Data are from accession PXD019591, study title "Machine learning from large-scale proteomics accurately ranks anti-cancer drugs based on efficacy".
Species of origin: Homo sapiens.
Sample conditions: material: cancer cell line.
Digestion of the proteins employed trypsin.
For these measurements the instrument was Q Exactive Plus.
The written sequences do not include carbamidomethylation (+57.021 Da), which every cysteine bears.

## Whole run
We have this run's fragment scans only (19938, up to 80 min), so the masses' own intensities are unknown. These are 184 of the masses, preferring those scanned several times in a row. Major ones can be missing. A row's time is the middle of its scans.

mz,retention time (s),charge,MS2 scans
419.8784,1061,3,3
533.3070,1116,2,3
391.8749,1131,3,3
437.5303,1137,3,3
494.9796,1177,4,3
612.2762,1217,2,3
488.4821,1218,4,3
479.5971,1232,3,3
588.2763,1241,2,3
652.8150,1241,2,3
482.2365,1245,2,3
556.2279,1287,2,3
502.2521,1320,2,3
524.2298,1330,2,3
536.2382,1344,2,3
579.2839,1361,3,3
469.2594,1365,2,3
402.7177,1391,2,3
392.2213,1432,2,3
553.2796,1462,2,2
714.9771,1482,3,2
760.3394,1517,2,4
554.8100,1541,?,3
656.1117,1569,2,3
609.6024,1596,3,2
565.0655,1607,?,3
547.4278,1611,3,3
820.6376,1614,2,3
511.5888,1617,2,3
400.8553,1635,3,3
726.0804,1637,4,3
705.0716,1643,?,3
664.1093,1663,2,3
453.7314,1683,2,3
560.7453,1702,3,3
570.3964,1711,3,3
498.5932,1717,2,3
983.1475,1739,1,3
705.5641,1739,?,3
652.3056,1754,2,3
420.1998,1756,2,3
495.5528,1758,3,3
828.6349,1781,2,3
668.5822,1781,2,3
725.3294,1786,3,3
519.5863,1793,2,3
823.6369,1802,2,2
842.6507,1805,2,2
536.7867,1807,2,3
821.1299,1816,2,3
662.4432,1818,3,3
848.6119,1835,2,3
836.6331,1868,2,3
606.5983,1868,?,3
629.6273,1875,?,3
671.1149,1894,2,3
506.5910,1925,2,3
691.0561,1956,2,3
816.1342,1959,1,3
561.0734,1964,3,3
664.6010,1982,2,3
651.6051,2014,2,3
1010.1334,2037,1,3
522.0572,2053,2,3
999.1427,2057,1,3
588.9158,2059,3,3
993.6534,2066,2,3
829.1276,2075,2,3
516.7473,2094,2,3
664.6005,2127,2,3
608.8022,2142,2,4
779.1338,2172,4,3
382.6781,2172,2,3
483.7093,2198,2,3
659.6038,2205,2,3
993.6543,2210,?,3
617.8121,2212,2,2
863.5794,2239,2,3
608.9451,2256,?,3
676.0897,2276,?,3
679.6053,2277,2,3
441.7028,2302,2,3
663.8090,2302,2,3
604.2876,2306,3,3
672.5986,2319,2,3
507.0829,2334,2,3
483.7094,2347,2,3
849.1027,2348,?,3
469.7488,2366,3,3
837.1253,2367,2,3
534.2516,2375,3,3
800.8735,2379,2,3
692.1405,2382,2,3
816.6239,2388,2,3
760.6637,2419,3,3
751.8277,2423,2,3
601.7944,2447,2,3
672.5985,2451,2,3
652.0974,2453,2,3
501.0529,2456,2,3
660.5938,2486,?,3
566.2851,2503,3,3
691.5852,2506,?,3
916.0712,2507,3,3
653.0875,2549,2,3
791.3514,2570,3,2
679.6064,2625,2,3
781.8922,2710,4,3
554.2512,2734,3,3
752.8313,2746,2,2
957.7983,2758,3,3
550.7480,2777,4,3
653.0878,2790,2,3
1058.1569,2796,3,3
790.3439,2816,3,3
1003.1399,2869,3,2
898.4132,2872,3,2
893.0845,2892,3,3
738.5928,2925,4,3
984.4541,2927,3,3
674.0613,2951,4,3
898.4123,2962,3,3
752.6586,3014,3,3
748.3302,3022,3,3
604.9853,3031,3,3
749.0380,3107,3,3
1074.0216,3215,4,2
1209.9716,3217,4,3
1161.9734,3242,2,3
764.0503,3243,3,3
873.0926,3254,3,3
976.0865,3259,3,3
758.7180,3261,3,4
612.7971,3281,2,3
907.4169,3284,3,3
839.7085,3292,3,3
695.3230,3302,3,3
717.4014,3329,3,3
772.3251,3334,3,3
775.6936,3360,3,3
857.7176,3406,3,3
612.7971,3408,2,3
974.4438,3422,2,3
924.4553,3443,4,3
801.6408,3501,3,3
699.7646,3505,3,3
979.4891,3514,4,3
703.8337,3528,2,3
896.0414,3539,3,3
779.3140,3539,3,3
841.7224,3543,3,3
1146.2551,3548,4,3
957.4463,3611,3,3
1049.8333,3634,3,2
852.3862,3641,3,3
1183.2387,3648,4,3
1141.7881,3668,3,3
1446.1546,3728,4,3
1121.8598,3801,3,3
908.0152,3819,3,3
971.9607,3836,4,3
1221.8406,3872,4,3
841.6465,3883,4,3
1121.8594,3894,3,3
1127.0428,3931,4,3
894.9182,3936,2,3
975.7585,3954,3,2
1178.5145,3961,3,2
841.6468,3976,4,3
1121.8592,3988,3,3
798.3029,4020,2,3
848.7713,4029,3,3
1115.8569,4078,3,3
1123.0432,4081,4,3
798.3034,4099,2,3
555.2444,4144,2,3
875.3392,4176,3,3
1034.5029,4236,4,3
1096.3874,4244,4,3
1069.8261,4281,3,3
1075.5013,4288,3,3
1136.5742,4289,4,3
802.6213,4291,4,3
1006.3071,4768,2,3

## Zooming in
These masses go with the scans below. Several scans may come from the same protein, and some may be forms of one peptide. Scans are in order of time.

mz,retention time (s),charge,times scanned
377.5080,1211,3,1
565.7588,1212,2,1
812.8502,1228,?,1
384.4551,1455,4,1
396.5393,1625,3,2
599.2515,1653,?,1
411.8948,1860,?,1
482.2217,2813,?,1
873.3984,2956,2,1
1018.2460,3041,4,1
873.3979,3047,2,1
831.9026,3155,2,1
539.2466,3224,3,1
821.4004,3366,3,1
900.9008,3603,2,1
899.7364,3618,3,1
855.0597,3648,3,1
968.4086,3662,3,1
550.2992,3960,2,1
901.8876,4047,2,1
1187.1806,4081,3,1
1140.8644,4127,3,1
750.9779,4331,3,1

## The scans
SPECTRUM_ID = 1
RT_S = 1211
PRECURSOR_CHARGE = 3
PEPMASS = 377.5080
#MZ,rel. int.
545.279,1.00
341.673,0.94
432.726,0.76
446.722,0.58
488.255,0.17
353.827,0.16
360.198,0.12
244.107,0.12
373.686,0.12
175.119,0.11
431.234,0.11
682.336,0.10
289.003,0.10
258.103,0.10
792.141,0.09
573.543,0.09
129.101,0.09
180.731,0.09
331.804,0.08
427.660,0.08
Best match: APT[+79.9663]VHGGAGGAR (almost certain, 99%)
Identified fragments: 175.119 y1+; 360.198 y4+; 431.234 y5+; 488.255 y6+; 545.279 y7+; 682.336 y8+; 341.673 y8++; 353.827 y11+++; 432.726 y10-H3PO4++

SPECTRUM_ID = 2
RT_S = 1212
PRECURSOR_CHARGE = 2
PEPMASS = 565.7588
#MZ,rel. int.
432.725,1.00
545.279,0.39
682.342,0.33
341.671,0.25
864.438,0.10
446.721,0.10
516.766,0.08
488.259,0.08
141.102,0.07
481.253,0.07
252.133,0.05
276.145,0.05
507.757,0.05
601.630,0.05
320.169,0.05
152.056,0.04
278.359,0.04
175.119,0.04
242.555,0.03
Same neutral mass as scan 1, in a different charge state and at about the same time. Shared peaks include that scan's y1+, y6+, y7+, y8+ and y8++.
Best match: APT[+79.9663]VHGGAGGAR (almost certain, 99%)
Identified fragments: 175.119 y1+; 488.259 y6+; 545.279 y7+; 682.342 y8+; 341.671 y8++; 864.438 y10-H3PO4+; 432.725 y10-H3PO4++; 481.253 y11-H3PO4++; 252.133 b3-H3PO4+; 141.102 a2+; 516.766 p-H3PO4++

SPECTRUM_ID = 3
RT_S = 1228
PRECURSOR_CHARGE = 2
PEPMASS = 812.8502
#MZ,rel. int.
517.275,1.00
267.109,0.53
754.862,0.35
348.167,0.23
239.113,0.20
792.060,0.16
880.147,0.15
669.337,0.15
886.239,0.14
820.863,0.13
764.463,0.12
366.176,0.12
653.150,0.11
Best match: HEVSASTQST[+79.9663]PASSR (less likely, 35%) or HEVSASTQS[+79.9663]TPASSR (less likely, 5%) or HEVSAS[+79.9663]TQSTPASSR (less likely, 5%)
The doubt is over which residue is modified.
Identified fragments (top candidate): 517.275 y5+; 267.109 b2+; 366.176 b3+; 348.167 b3-H2O+; 239.113 a2+

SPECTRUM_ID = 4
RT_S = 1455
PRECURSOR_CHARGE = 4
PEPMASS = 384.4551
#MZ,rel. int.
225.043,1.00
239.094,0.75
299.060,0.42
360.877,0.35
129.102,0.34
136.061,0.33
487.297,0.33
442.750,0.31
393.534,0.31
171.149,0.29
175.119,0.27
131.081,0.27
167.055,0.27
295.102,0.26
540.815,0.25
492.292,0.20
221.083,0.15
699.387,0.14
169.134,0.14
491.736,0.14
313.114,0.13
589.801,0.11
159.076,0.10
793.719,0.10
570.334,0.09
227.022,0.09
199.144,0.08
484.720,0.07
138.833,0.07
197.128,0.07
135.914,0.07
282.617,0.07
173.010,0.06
Best match: VVSAPVGKET[+79.9663]PSKR (almost certain, 98%)
Identified fragments: 175.119 y1+; 487.297 y4+; 491.736 y8++; 589.801 y10++; 393.534 y10+++; 199.144 b2+; 570.334 y5-H3PO4+; 442.750 y8-H3PO4++; 540.815 y10-H3PO4++; 171.149 a2+

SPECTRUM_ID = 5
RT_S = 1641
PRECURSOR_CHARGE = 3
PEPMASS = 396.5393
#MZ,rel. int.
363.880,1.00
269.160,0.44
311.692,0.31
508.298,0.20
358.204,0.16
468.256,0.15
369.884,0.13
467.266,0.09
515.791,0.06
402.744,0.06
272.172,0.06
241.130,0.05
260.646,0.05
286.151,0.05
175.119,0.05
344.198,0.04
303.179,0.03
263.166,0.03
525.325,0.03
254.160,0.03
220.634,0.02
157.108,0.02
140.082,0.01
Best match: RELS[+79.9663]PPRPR (almost certain, 99%)
Identified fragments: 175.119 y1+; 272.172 y2+; 525.325 y4+; 263.166 y4++; 311.692 y5++; 286.151 b2+; 157.108 y1-H2O+; 254.160 y2-H2O+; 508.298 y4-NH3+; 303.179 y5-NH3++; 402.744 y7-H3PO4++; 467.266 y8-H3PO4++; 468.256 b4-H3PO4+; 363.880 p-H3PO4+++

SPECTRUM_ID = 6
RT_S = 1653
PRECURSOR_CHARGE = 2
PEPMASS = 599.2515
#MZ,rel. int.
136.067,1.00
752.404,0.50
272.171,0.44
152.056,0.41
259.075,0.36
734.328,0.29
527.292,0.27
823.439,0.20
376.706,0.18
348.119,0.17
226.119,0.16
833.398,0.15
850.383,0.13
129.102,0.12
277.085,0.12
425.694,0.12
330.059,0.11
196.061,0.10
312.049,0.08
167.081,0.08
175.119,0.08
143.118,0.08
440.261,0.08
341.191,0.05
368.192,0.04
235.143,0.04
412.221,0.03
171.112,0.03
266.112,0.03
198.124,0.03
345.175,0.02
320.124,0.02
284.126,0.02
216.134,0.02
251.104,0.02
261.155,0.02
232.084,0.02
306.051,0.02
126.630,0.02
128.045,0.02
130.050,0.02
Best match: EM[+15.9949]APQSVS[+79.9663]PR (almost certain, 99%)
Identified fragments: 175.119 y1+; 272.171 y2+; 850.383 y7+; 425.694 y7++; 277.085 b2+; 348.119 b3+; 341.191 y3-H3PO4+; 440.261 y4-H3PO4+; 527.292 y5-H3PO4+; 752.404 y7-H3PO4+; 376.706 y7-H3PO4++; 823.439 y8-H3PO4+; 412.221 y8-H3PO4++; 259.075 b2-H2O+; 284.126 b3-CH4SO+; 320.124 a3+; 198.124 internal-PQ-CO; 226.119 internal-PQ

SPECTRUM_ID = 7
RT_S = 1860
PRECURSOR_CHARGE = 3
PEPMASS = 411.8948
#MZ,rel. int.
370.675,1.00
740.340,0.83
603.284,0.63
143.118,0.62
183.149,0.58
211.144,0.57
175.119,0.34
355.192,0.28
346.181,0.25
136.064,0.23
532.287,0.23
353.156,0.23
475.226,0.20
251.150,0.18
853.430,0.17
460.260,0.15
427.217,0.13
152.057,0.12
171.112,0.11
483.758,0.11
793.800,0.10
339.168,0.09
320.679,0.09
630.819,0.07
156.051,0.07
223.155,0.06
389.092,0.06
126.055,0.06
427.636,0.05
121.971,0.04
Best match: AVPLIHQEGNR (almost certain, 99%)
Identified fragments: 175.119 y1+; 346.181 y3+; 475.226 y4+; 603.284 y5+; 740.340 y6+; 370.675 y6++; 853.430 y7+; 427.217 y7++; 483.758 y8++; 532.287 y9++; 355.192 y9+++; 171.112 b2+; 143.118 a2+; 183.149 internal-PL-CO; 211.144 internal-PL; 223.155 internal-IH-CO; 251.150 internal-IH

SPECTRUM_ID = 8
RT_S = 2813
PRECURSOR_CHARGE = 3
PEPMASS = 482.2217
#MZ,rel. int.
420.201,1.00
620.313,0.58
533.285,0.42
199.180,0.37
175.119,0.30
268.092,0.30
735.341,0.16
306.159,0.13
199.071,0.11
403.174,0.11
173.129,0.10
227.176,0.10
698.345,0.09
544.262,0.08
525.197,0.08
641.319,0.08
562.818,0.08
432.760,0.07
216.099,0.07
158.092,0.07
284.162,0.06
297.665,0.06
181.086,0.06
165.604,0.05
Best match: ILS[+79.9663]QSTDSLNMR (about even, 45%) or ILSQS[+79.9663]TDSLNMR (about even, 40%) or ILSQST[+79.9663]DSLNMR (less likely, 10%)
The doubt is over which residue is modified.
Identified fragments (top candidate): 175.119 y1+; 306.159 y2+; 420.201 y3+; 533.285 y4+; 620.313 y5+; 735.341 y6+; 227.176 b2+; 158.092 y1-NH3+; 403.174 y3-NH3+; 199.180 a2+; 216.099 internal-QS

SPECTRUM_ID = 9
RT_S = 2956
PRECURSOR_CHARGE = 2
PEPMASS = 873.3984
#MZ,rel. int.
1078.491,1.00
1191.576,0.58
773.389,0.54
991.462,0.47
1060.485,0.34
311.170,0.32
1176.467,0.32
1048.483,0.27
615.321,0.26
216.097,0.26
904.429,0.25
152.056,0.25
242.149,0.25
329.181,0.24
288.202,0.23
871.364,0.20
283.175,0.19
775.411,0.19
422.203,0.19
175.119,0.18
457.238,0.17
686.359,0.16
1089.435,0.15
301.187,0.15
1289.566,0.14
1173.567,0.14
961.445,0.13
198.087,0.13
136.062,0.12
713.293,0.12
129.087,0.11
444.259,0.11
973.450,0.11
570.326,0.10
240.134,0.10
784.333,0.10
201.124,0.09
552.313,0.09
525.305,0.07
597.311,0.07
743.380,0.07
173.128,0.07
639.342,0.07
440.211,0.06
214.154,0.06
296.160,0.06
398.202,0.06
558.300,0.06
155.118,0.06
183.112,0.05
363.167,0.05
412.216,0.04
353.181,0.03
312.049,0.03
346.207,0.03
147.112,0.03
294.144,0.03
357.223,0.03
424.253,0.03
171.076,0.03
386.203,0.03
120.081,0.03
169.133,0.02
Best match: AGSLQLSSMSAGNSS[+79.9663]LR (highly likely, 85%) or AGSLQLSSMSAGNS[+79.9663]SLR (less likely, 15%)
The doubt is over which residue is modified.
Identified fragments (top candidate): 175.119 y1+; 288.202 y2+; 713.293 y6+; 784.333 y7+; 871.364 y8+; 1089.435 y10+; 1176.467 y11+; 216.097 b3+; 329.181 b4+; 457.238 b5+; 570.326 b6+; 357.223 y3-H3PO4+; 444.259 y4-H3PO4+; 558.300 y5-H3PO4+; 615.321 y6-H3PO4+; 686.359 y7-H3PO4+; 773.389 y8-H3PO4+; 904.429 y9-H3PO4+; 991.462 y10-H3PO4+; 1078.491 y11-H3PO4+; 1191.576 y12-H3PO4+; 198.087 b3-H2O+; 311.170 b4-H2O+; 440.211 b5-NH3+; 552.313 b6-H2O+; 639.342 b7-H2O+; 301.187 a4+; 173.128 internal-SL-CO; 183.112 internal-SL-H2O; 201.124 internal-SL; 214.154 internal-LQ-CO; 242.149 internal-LQ; 386.203 internal-GSLQ

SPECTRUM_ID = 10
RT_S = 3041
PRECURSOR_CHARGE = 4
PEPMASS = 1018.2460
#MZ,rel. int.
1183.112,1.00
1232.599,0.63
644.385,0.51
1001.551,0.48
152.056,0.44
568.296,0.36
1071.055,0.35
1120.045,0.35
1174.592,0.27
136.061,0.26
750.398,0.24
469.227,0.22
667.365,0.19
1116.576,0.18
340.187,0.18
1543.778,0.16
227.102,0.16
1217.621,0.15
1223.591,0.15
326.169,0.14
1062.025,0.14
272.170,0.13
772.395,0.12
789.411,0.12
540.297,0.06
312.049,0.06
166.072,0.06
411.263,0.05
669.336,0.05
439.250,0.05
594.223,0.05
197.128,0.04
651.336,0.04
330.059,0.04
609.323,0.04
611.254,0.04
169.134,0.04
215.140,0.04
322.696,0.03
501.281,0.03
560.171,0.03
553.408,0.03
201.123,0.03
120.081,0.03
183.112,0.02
Best match: VPEIEVT[+79.9663]VEGPNNNNPQTSAVRTPTQTN[+0.9840]GSNVPFKPR (highly likely, 90%)
Identified fragments: 272.170 y2+; 644.385 y5+; 322.696 y5++; 1001.551 y9+; 501.281 y9++; 1116.576 y10+; 1217.621 y11+; 1543.778 y14+; 772.395 y14++; 197.128 b2+; 326.169 b3+; 439.250 b4+; 568.296 b5+; 667.365 b6+; 1071.055 y20-H2O++; 750.398 b7-H3PO4+; 169.134 a2+; 540.297 a5+; 227.102 internal-PE; 340.187 internal-PEI; 469.227 internal-PEIE; 120.081 immonium F

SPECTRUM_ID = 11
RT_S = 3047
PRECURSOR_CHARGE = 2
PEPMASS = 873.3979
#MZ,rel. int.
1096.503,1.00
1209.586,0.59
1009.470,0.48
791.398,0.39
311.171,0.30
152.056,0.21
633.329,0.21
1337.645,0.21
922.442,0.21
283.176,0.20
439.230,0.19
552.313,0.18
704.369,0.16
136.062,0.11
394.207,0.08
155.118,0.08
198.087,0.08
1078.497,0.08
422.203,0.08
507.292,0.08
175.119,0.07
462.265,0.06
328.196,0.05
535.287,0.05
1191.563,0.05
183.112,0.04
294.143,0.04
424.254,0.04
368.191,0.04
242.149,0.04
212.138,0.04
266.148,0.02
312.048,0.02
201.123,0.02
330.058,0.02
Best match: AGS[+79.9663]LQLSSMSAGNSSLR (almost certain, 99%)
Identified fragments: 175.119 y1+; 462.265 y4+; 633.329 y6+; 704.369 y7+; 791.398 y8+; 922.442 y9+; 1009.470 y10+; 1096.503 y11+; 1209.586 y12+; 1337.645 y13+; 1078.497 y11-H2O+; 198.087 b3-H3PO4+; 311.171 b4-H3PO4+; 439.230 b5-H3PO4+; 552.313 b6-H3PO4+; 183.112 internal-LS-H2O; 201.123 internal-LS; 242.149 internal-LQ

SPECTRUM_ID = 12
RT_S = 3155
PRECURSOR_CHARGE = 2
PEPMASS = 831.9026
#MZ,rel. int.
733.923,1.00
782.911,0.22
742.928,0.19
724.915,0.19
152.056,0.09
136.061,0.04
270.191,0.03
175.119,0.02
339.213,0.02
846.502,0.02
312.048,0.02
Best match: RLS[+79.9663]NVS[+79.9663]LTGVSTIR (more likely than not, 70%) or RLS[+79.9663]NVSLTGVS[+79.9663]TIR (less likely, 5%)
The doubt is over which residue is modified.
Identified fragments (top candidate): 175.119 y1+; 846.502 y8+; 270.191 b2+; 339.213 b3-H3PO4+; 782.911 p-H3PO4++

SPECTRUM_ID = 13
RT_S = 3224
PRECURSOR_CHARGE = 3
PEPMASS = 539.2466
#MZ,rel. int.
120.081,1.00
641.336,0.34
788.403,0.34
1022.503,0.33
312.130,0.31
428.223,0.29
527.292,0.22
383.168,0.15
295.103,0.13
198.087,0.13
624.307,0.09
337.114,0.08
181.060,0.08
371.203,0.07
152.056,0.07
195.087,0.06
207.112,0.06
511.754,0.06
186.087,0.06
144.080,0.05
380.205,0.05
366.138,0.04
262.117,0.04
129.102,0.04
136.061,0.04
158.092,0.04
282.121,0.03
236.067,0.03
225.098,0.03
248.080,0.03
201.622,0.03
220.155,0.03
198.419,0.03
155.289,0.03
Best match: S[+79.9663]QNAISFFNVGHSK (almost certain, 99%)
Identified fragments: 371.203 y3+; 428.223 y4+; 527.292 y5+; 641.336 y6+; 788.403 y7+; 1022.503 y9+; 511.754 y9++; 129.102 y1-H2O+; 624.307 y6-NH3+; 198.087 b2-H3PO4+; 312.130 b3-H3PO4+; 383.168 b4-H3PO4+; 158.092 internal-NA-CO; 186.087 internal-NA; 195.087 internal-GH; 225.098 internal-HS; 262.117 internal-FN; 282.121 internal-GHS; 120.081 immonium F

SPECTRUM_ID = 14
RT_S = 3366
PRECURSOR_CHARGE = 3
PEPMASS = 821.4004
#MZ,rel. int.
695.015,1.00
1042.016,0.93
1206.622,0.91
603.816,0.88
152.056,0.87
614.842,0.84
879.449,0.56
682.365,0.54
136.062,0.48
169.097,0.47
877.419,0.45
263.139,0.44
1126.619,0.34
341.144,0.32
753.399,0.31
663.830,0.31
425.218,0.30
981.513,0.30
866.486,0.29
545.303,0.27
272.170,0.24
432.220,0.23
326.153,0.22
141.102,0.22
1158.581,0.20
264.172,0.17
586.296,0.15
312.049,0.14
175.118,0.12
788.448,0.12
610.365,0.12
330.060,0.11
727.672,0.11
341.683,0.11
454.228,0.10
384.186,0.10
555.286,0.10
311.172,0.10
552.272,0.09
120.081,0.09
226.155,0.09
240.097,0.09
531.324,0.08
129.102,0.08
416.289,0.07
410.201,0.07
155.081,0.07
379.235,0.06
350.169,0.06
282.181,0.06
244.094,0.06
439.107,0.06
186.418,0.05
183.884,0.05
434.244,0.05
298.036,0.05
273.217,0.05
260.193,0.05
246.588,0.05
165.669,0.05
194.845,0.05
Best match: APLPPMPASQS[+79.9663]VPQDLAHIQER (about even, 50%) or APLPPMPAS[+79.9663]QSVPQDLAHIQER (about even, 45%)
The doubt is over which residue is modified.
Identified fragments (top candidate): 175.118 y1+; 432.220 y3+; 545.303 y4+; 682.365 y5+; 341.683 y5++; 753.399 y6+; 866.486 y7+; 981.513 y8+; 555.286 y9++; 1206.622 y10+; 603.816 y10++; 727.672 y19+++; 169.097 b2+; 282.181 b3+; 379.235 b4+; 879.449 y16-H3PO4++; 1042.016 y19-H3PO4++; 264.172 b3-H2O+; 1158.581 b12-H3PO4+; 141.102 a2+; 244.094 internal-QD; 326.153 internal-PPM; 341.144 internal-PQD; 384.186 internal-PASQ; 454.228 internal-PQDL

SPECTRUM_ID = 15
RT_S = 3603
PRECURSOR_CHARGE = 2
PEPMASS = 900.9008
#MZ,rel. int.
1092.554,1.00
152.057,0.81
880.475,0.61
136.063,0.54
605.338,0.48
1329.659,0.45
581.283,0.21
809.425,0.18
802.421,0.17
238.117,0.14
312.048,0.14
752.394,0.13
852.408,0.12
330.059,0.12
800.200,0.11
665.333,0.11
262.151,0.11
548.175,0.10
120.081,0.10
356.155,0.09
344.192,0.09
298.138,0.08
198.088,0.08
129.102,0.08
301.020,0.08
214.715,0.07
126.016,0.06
Best match: TGTNPAS[+79.9663]PDAGFPFVSR (almost certain, 99%)
Identified fragments: 262.151 y2+; 605.338 y5+; 752.394 y6+; 809.425 y7+; 880.475 y8+; 1092.554 y10+; 344.192 y3-NH3+; 581.283 y11-H3PO4++; 1329.659 y13-H3PO4+; 665.333 y13-H3PO4++; 356.155 b4-H2O+; 548.175 internal-PAS[+79.9663]PD; 120.081 immonium F

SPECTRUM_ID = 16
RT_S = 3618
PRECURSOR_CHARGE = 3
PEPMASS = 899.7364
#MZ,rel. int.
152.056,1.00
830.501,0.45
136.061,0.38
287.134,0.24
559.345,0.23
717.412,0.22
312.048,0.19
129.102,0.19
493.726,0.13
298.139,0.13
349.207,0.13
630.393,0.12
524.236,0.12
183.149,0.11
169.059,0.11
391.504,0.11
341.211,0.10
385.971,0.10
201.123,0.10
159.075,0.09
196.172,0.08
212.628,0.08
Best match: TGQAGS[+79.9663]LSGS[+79.9663]PKPFS[+79.9663]PQLSAPITTK (less likely, 35%) or TGQAGSLS[+79.9663]GS[+79.9663]PKPFS[+79.9663]PQLSAPITTK (less likely, 35%) or TGQAGS[+79.9663]LS[+79.9663]GSPKPFS[+79.9663]PQLSAPITTK (less likely, 10%)
The doubt is over which residue is modified.
Identified fragments (top candidate): 349.207 y3+; 559.345 y5+; 717.412 y7+; 830.501 y8+; 159.075 b2+; 287.134 b3+; 129.102 y1-H2O+

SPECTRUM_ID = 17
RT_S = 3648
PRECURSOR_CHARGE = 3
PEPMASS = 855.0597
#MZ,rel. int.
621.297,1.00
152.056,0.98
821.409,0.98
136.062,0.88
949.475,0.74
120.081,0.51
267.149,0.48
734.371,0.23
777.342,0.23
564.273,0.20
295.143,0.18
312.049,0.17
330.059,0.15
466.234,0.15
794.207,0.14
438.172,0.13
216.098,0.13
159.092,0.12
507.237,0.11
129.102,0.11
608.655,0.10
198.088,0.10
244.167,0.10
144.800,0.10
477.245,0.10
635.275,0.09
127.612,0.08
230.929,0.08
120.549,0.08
Best match: FFAQSQSLTPS[+79.9663]PGWQSLGSSQSR (highly likely, 85%)
Identified fragments: 477.245 y4+; 564.273 y5+; 621.297 y6+; 734.371 y7+; 821.409 y8+; 949.475 y9+; 777.342 y14++; 295.143 b2+; 466.234 y9-H2O++; 267.149 a2+; 198.088 internal-QS-H2O; 216.098 internal-QS; 120.081 immonium F; 159.092 immonium W

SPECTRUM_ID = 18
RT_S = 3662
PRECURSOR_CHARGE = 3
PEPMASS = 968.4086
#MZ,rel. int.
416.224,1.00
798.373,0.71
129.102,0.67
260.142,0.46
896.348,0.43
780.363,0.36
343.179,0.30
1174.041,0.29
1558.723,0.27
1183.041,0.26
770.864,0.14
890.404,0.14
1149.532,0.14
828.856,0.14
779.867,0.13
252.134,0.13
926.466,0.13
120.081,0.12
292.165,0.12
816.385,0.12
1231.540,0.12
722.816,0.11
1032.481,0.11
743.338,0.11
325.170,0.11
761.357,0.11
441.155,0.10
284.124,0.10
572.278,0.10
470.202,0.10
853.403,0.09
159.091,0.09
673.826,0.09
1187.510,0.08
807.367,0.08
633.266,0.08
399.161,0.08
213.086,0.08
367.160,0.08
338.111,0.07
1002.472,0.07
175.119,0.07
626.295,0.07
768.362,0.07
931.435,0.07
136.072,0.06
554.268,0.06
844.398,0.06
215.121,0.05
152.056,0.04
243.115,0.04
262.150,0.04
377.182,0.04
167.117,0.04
Best match: MKT[+79.9663]PADTGFAFPDWAYKPESS[+79.9663]PGSR (highly likely, 85%) or MKT[+79.9663]PADTGFAFPDWAYKPES[+79.9663]SPGSR (less likely, 15%)
The doubt is over which residue is modified.
Identified fragments (top candidate): 175.119 y1+; 262.150 y2+; 416.224 y4+; 896.348 y8+; 1187.510 y10+; 722.816 y12++; 828.856 y14++; 260.142 b2+; 441.155 b3+; 572.278 y6-H3PO4+; 798.373 y8-H3PO4+; 926.466 y9-H3PO4+; 673.826 y12-H3PO4++; 1558.723 y14-H3PO4+; 779.867 y14-H3PO4++; 853.403 y15-H3PO4++; 1183.041 y22-H3PO4++; 243.115 b2-NH3+; 343.179 b3-H3PO4+; 626.295 b6-H3PO4+; 931.435 b9-H3PO4+; 1002.472 b10-H3PO4+; 1149.532 b11-H3PO4+; 213.086 internal-PD; 284.124 internal-PAD; 292.165 internal-YK; 377.182 internal-TGFA; 470.202 internal-PDWA; 633.266 internal-PDWAY; 761.357 internal-PDWAYK; 120.081 immonium F; 159.091 immonium W

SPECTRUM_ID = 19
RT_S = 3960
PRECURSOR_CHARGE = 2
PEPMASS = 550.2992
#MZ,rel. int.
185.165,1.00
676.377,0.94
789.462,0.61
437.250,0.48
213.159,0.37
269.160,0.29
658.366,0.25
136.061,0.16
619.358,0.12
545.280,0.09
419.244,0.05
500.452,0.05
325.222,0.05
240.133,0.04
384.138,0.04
Best match: LVIGS[+79.9663]LPAHL (almost certain, 99%)
Identified fragments: 269.160 y2+; 437.250 y4+; 213.159 b2+; 619.358 y6-H3PO4+; 676.377 y7-H3PO4+; 789.462 y8-H3PO4+; 185.165 a2+

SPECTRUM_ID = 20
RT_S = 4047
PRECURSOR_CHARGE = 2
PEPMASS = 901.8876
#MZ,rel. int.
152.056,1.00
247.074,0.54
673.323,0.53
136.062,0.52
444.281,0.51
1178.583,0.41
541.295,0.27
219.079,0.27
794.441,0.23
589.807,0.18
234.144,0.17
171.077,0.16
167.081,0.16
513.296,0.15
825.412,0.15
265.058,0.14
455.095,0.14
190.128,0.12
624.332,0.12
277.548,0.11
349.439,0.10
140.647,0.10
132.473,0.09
Best match: DMLPS[+79.9663]PEQTLS[+79.9663]PLSK (highly likely, 95%)
Identified fragments: 234.144 y2+; 444.281 y4+; 825.412 y7+; 247.074 b2+; 513.296 y5-H3PO4+; 541.295 y10-H3PO4++; 673.323 y12-H3PO4++; 219.079 a2+; 265.058 internal-PS[+79.9663]

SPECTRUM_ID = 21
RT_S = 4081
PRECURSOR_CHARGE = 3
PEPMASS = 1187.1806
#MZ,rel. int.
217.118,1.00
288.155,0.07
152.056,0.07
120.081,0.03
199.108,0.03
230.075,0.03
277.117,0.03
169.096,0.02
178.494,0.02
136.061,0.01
Best match: HSQEQGSGGQASAASNPPSFFTT[+79.9663]PTSDGAFELAPT (less likely, 15%) or HSQEQGSGGQASAASNPPSFFTTPTS[+79.9663]DGAFELAPT (less likely, 5%) or HSQEQGSGGQASAASNPPS[+79.9663]FFTTPTSDGAFELAPT (less likely, 5%) or HSQEQGSGGQASAAS[+79.9663]NPPSFFTTPTSDGAFELAPT (less likely, 5%)
The doubt is over which residue is modified.
Identified fragments (top candidate): 217.118 y2+; 288.155 y3+; 199.108 y2-H2O+; 169.096 internal-AP; 277.117 internal-FE; 120.081 immonium F

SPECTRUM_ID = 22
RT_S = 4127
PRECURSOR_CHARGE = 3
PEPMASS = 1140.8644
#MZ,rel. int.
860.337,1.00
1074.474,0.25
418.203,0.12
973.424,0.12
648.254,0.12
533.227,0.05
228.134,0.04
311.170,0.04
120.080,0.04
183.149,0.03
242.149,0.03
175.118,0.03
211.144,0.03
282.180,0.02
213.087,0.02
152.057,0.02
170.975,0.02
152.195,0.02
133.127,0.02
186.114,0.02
Best match: INSS[+79.9663]PNVNTTASGVEDLNIIQVTIPDDDNER (about even, 50%) or INS[+79.9663]SPNVNTTASGVEDLNIIQVTIPDDDNER (less likely, 15%) or INSSPNVNTTAS[+79.9663]GVEDLNIIQVTIPDDDNER (less likely, 10%) or INSSPNVNT[+79.9663]TASGVEDLNIIQVTIPDDDNER (less likely, 5%)
The doubt is over which residue is modified.
Identified fragments (top candidate): 175.118 y1+; 418.203 y3+; 533.227 y4+; 648.254 y5+; 860.337 y7+; 973.424 y8+; 1074.474 y9+; 228.134 b2+; 183.149 internal-IP-CO; 211.144 internal-IP; 213.087 internal-PD; 242.149 internal-IQ; 311.170 internal-PNV

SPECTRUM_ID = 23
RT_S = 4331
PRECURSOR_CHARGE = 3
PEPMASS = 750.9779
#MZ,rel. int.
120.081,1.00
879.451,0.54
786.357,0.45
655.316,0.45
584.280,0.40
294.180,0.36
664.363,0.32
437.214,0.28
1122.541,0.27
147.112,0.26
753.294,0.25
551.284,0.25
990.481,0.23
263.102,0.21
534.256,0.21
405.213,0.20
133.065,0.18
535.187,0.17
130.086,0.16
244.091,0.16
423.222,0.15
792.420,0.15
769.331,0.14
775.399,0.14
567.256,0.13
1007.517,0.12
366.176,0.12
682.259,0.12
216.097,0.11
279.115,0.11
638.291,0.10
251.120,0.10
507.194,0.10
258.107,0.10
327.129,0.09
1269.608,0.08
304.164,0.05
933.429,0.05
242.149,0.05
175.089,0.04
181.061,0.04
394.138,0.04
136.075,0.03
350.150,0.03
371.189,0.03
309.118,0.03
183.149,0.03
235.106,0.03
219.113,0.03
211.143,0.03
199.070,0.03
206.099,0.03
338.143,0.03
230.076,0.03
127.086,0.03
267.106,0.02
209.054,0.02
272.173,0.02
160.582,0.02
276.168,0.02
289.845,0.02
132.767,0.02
Best match: AT[+79.9663]S[+79.9663]NVFAMFDQSQIQEFK (almost certain, 99%)
Identified fragments: 147.112 y1+; 294.180 y2+; 423.222 y3+; 551.284 y4+; 664.363 y5+; 792.420 y6+; 879.451 y7+; 1007.517 y8+; 1122.541 y9+; 1269.608 y10+; 130.086 y1-NH3+; 276.168 y2-H2O+; 405.213 y3-H2O+; 534.256 y4-NH3+; 775.399 y6-NH3+; 990.481 y8-NH3+; 535.187 b5-H3PO4+; 682.259 b6-H3PO4+; 753.294 b7-H3PO4+; 216.097 internal-QS; 219.113 internal-FA; 235.106 internal-FD-CO; 242.149 internal-QI; 244.091 internal-DQ; 251.120 internal-MF-CO; 258.107 internal-QE; 263.102 internal-FD; 279.115 internal-MF; 350.150 internal-FAM; 371.189 internal-IQE; 120.081 immonium F

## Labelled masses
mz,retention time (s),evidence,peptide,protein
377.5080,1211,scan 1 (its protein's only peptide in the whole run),APT[+79.9663]VHGGAGGAR,"KRT23 (or a close relative), a contaminant (rests on one peptide)"
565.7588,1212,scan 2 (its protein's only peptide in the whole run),APT[+79.9663]VHGGAGGAR,"KRT23 (or a close relative), a contaminant (rests on one peptide)"
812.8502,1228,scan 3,HEVSASTQST[+79.9663]PASSR (only a guess),"SPTBN1, if the peptide is right"
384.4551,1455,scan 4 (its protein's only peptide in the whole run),VVSAPVGKET[+79.9663]PSKR,ORC2 (rests on one peptide)
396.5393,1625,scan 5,RELS[+79.9663]PPRPR,DUSP9
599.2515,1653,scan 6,EM[+15.9949]APQSVS[+79.9663]PR,PROX1
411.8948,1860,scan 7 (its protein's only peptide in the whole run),AVPLIHQEGNR,AIP (rests on one peptide)
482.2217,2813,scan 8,ILS[+79.9663]QSTDSLNMR (site uncertain),ARHGEF2
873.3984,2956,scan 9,AGSLQLSSMSAGNSS[+79.9663]LR (site uncertain),COBLL1
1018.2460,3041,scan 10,VPEIEVT[+79.9663]VEGPNNNNPQTSAVRTPTQTN[+0.9840]GSNVPFKPR,GTF2I
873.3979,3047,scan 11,AGS[+79.9663]LQLSSMSAGNSSLR,COBLL1
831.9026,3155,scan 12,RLS[+79.9663]NVS[+79.9663]LTGVSTIR (uncertain),"PRKD1, if the peptide is right"
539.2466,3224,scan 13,S[+79.9663]QNAISFFNVGHSK,OSBPL11
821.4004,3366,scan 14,APLPPMPASQS[+79.9663]VPQDLAHIQER (site uncertain),COBLL1
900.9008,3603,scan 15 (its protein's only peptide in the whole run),TGTNPAS[+79.9663]PDAGFPFVSR,MGA (rests on one peptide)
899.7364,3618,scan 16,TGQAGS[+79.9663]LSGS[+79.9663]PKPFS[+79.9663]PQLSAPITTK (only a guess),"ZMYND8, if the peptide is right"
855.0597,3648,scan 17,FFAQSQSLTPS[+79.9663]PGWQSLGSSQSR,TNRC6A
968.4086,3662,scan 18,MKT[+79.9663]PADTGFAFPDWAYKPESS[+79.9663]PGSR (site uncertain),ERF
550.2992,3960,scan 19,LVIGS[+79.9663]LPAHL,ZNRF2
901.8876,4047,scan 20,DMLPS[+79.9663]PEQTLS[+79.9663]PLSK,COBLL1
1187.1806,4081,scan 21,HSQEQGSGGQASAASNPPSFFTT[+79.9663]PTSDGAFELAPT (only a guess),"DUSP9, if the peptide is right"
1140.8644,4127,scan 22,INSS[+79.9663]PNVNTTASGVEDLNIIQVTIPDDDNER (site uncertain),GTF2I
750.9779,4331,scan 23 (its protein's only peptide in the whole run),AT[+79.9663]S[+79.9663]NVFAMFDQSQIQEFK,MYL12A (or a close relative) (rests on one peptide)

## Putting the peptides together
- Scans 9, 11, 14 and 20: 3 peptides of Cordon-bleu protein-like 1 (COBLL1, Q53SF7). These scans cover residues 295-316, 342-358 and 907-921 of its 1128 residues.
- Scans 10 and 22: 2 peptides of General transcription factor II-I (GTF2I, P78347). These scans cover residues 681-717 and 828-858 of its 998 residues.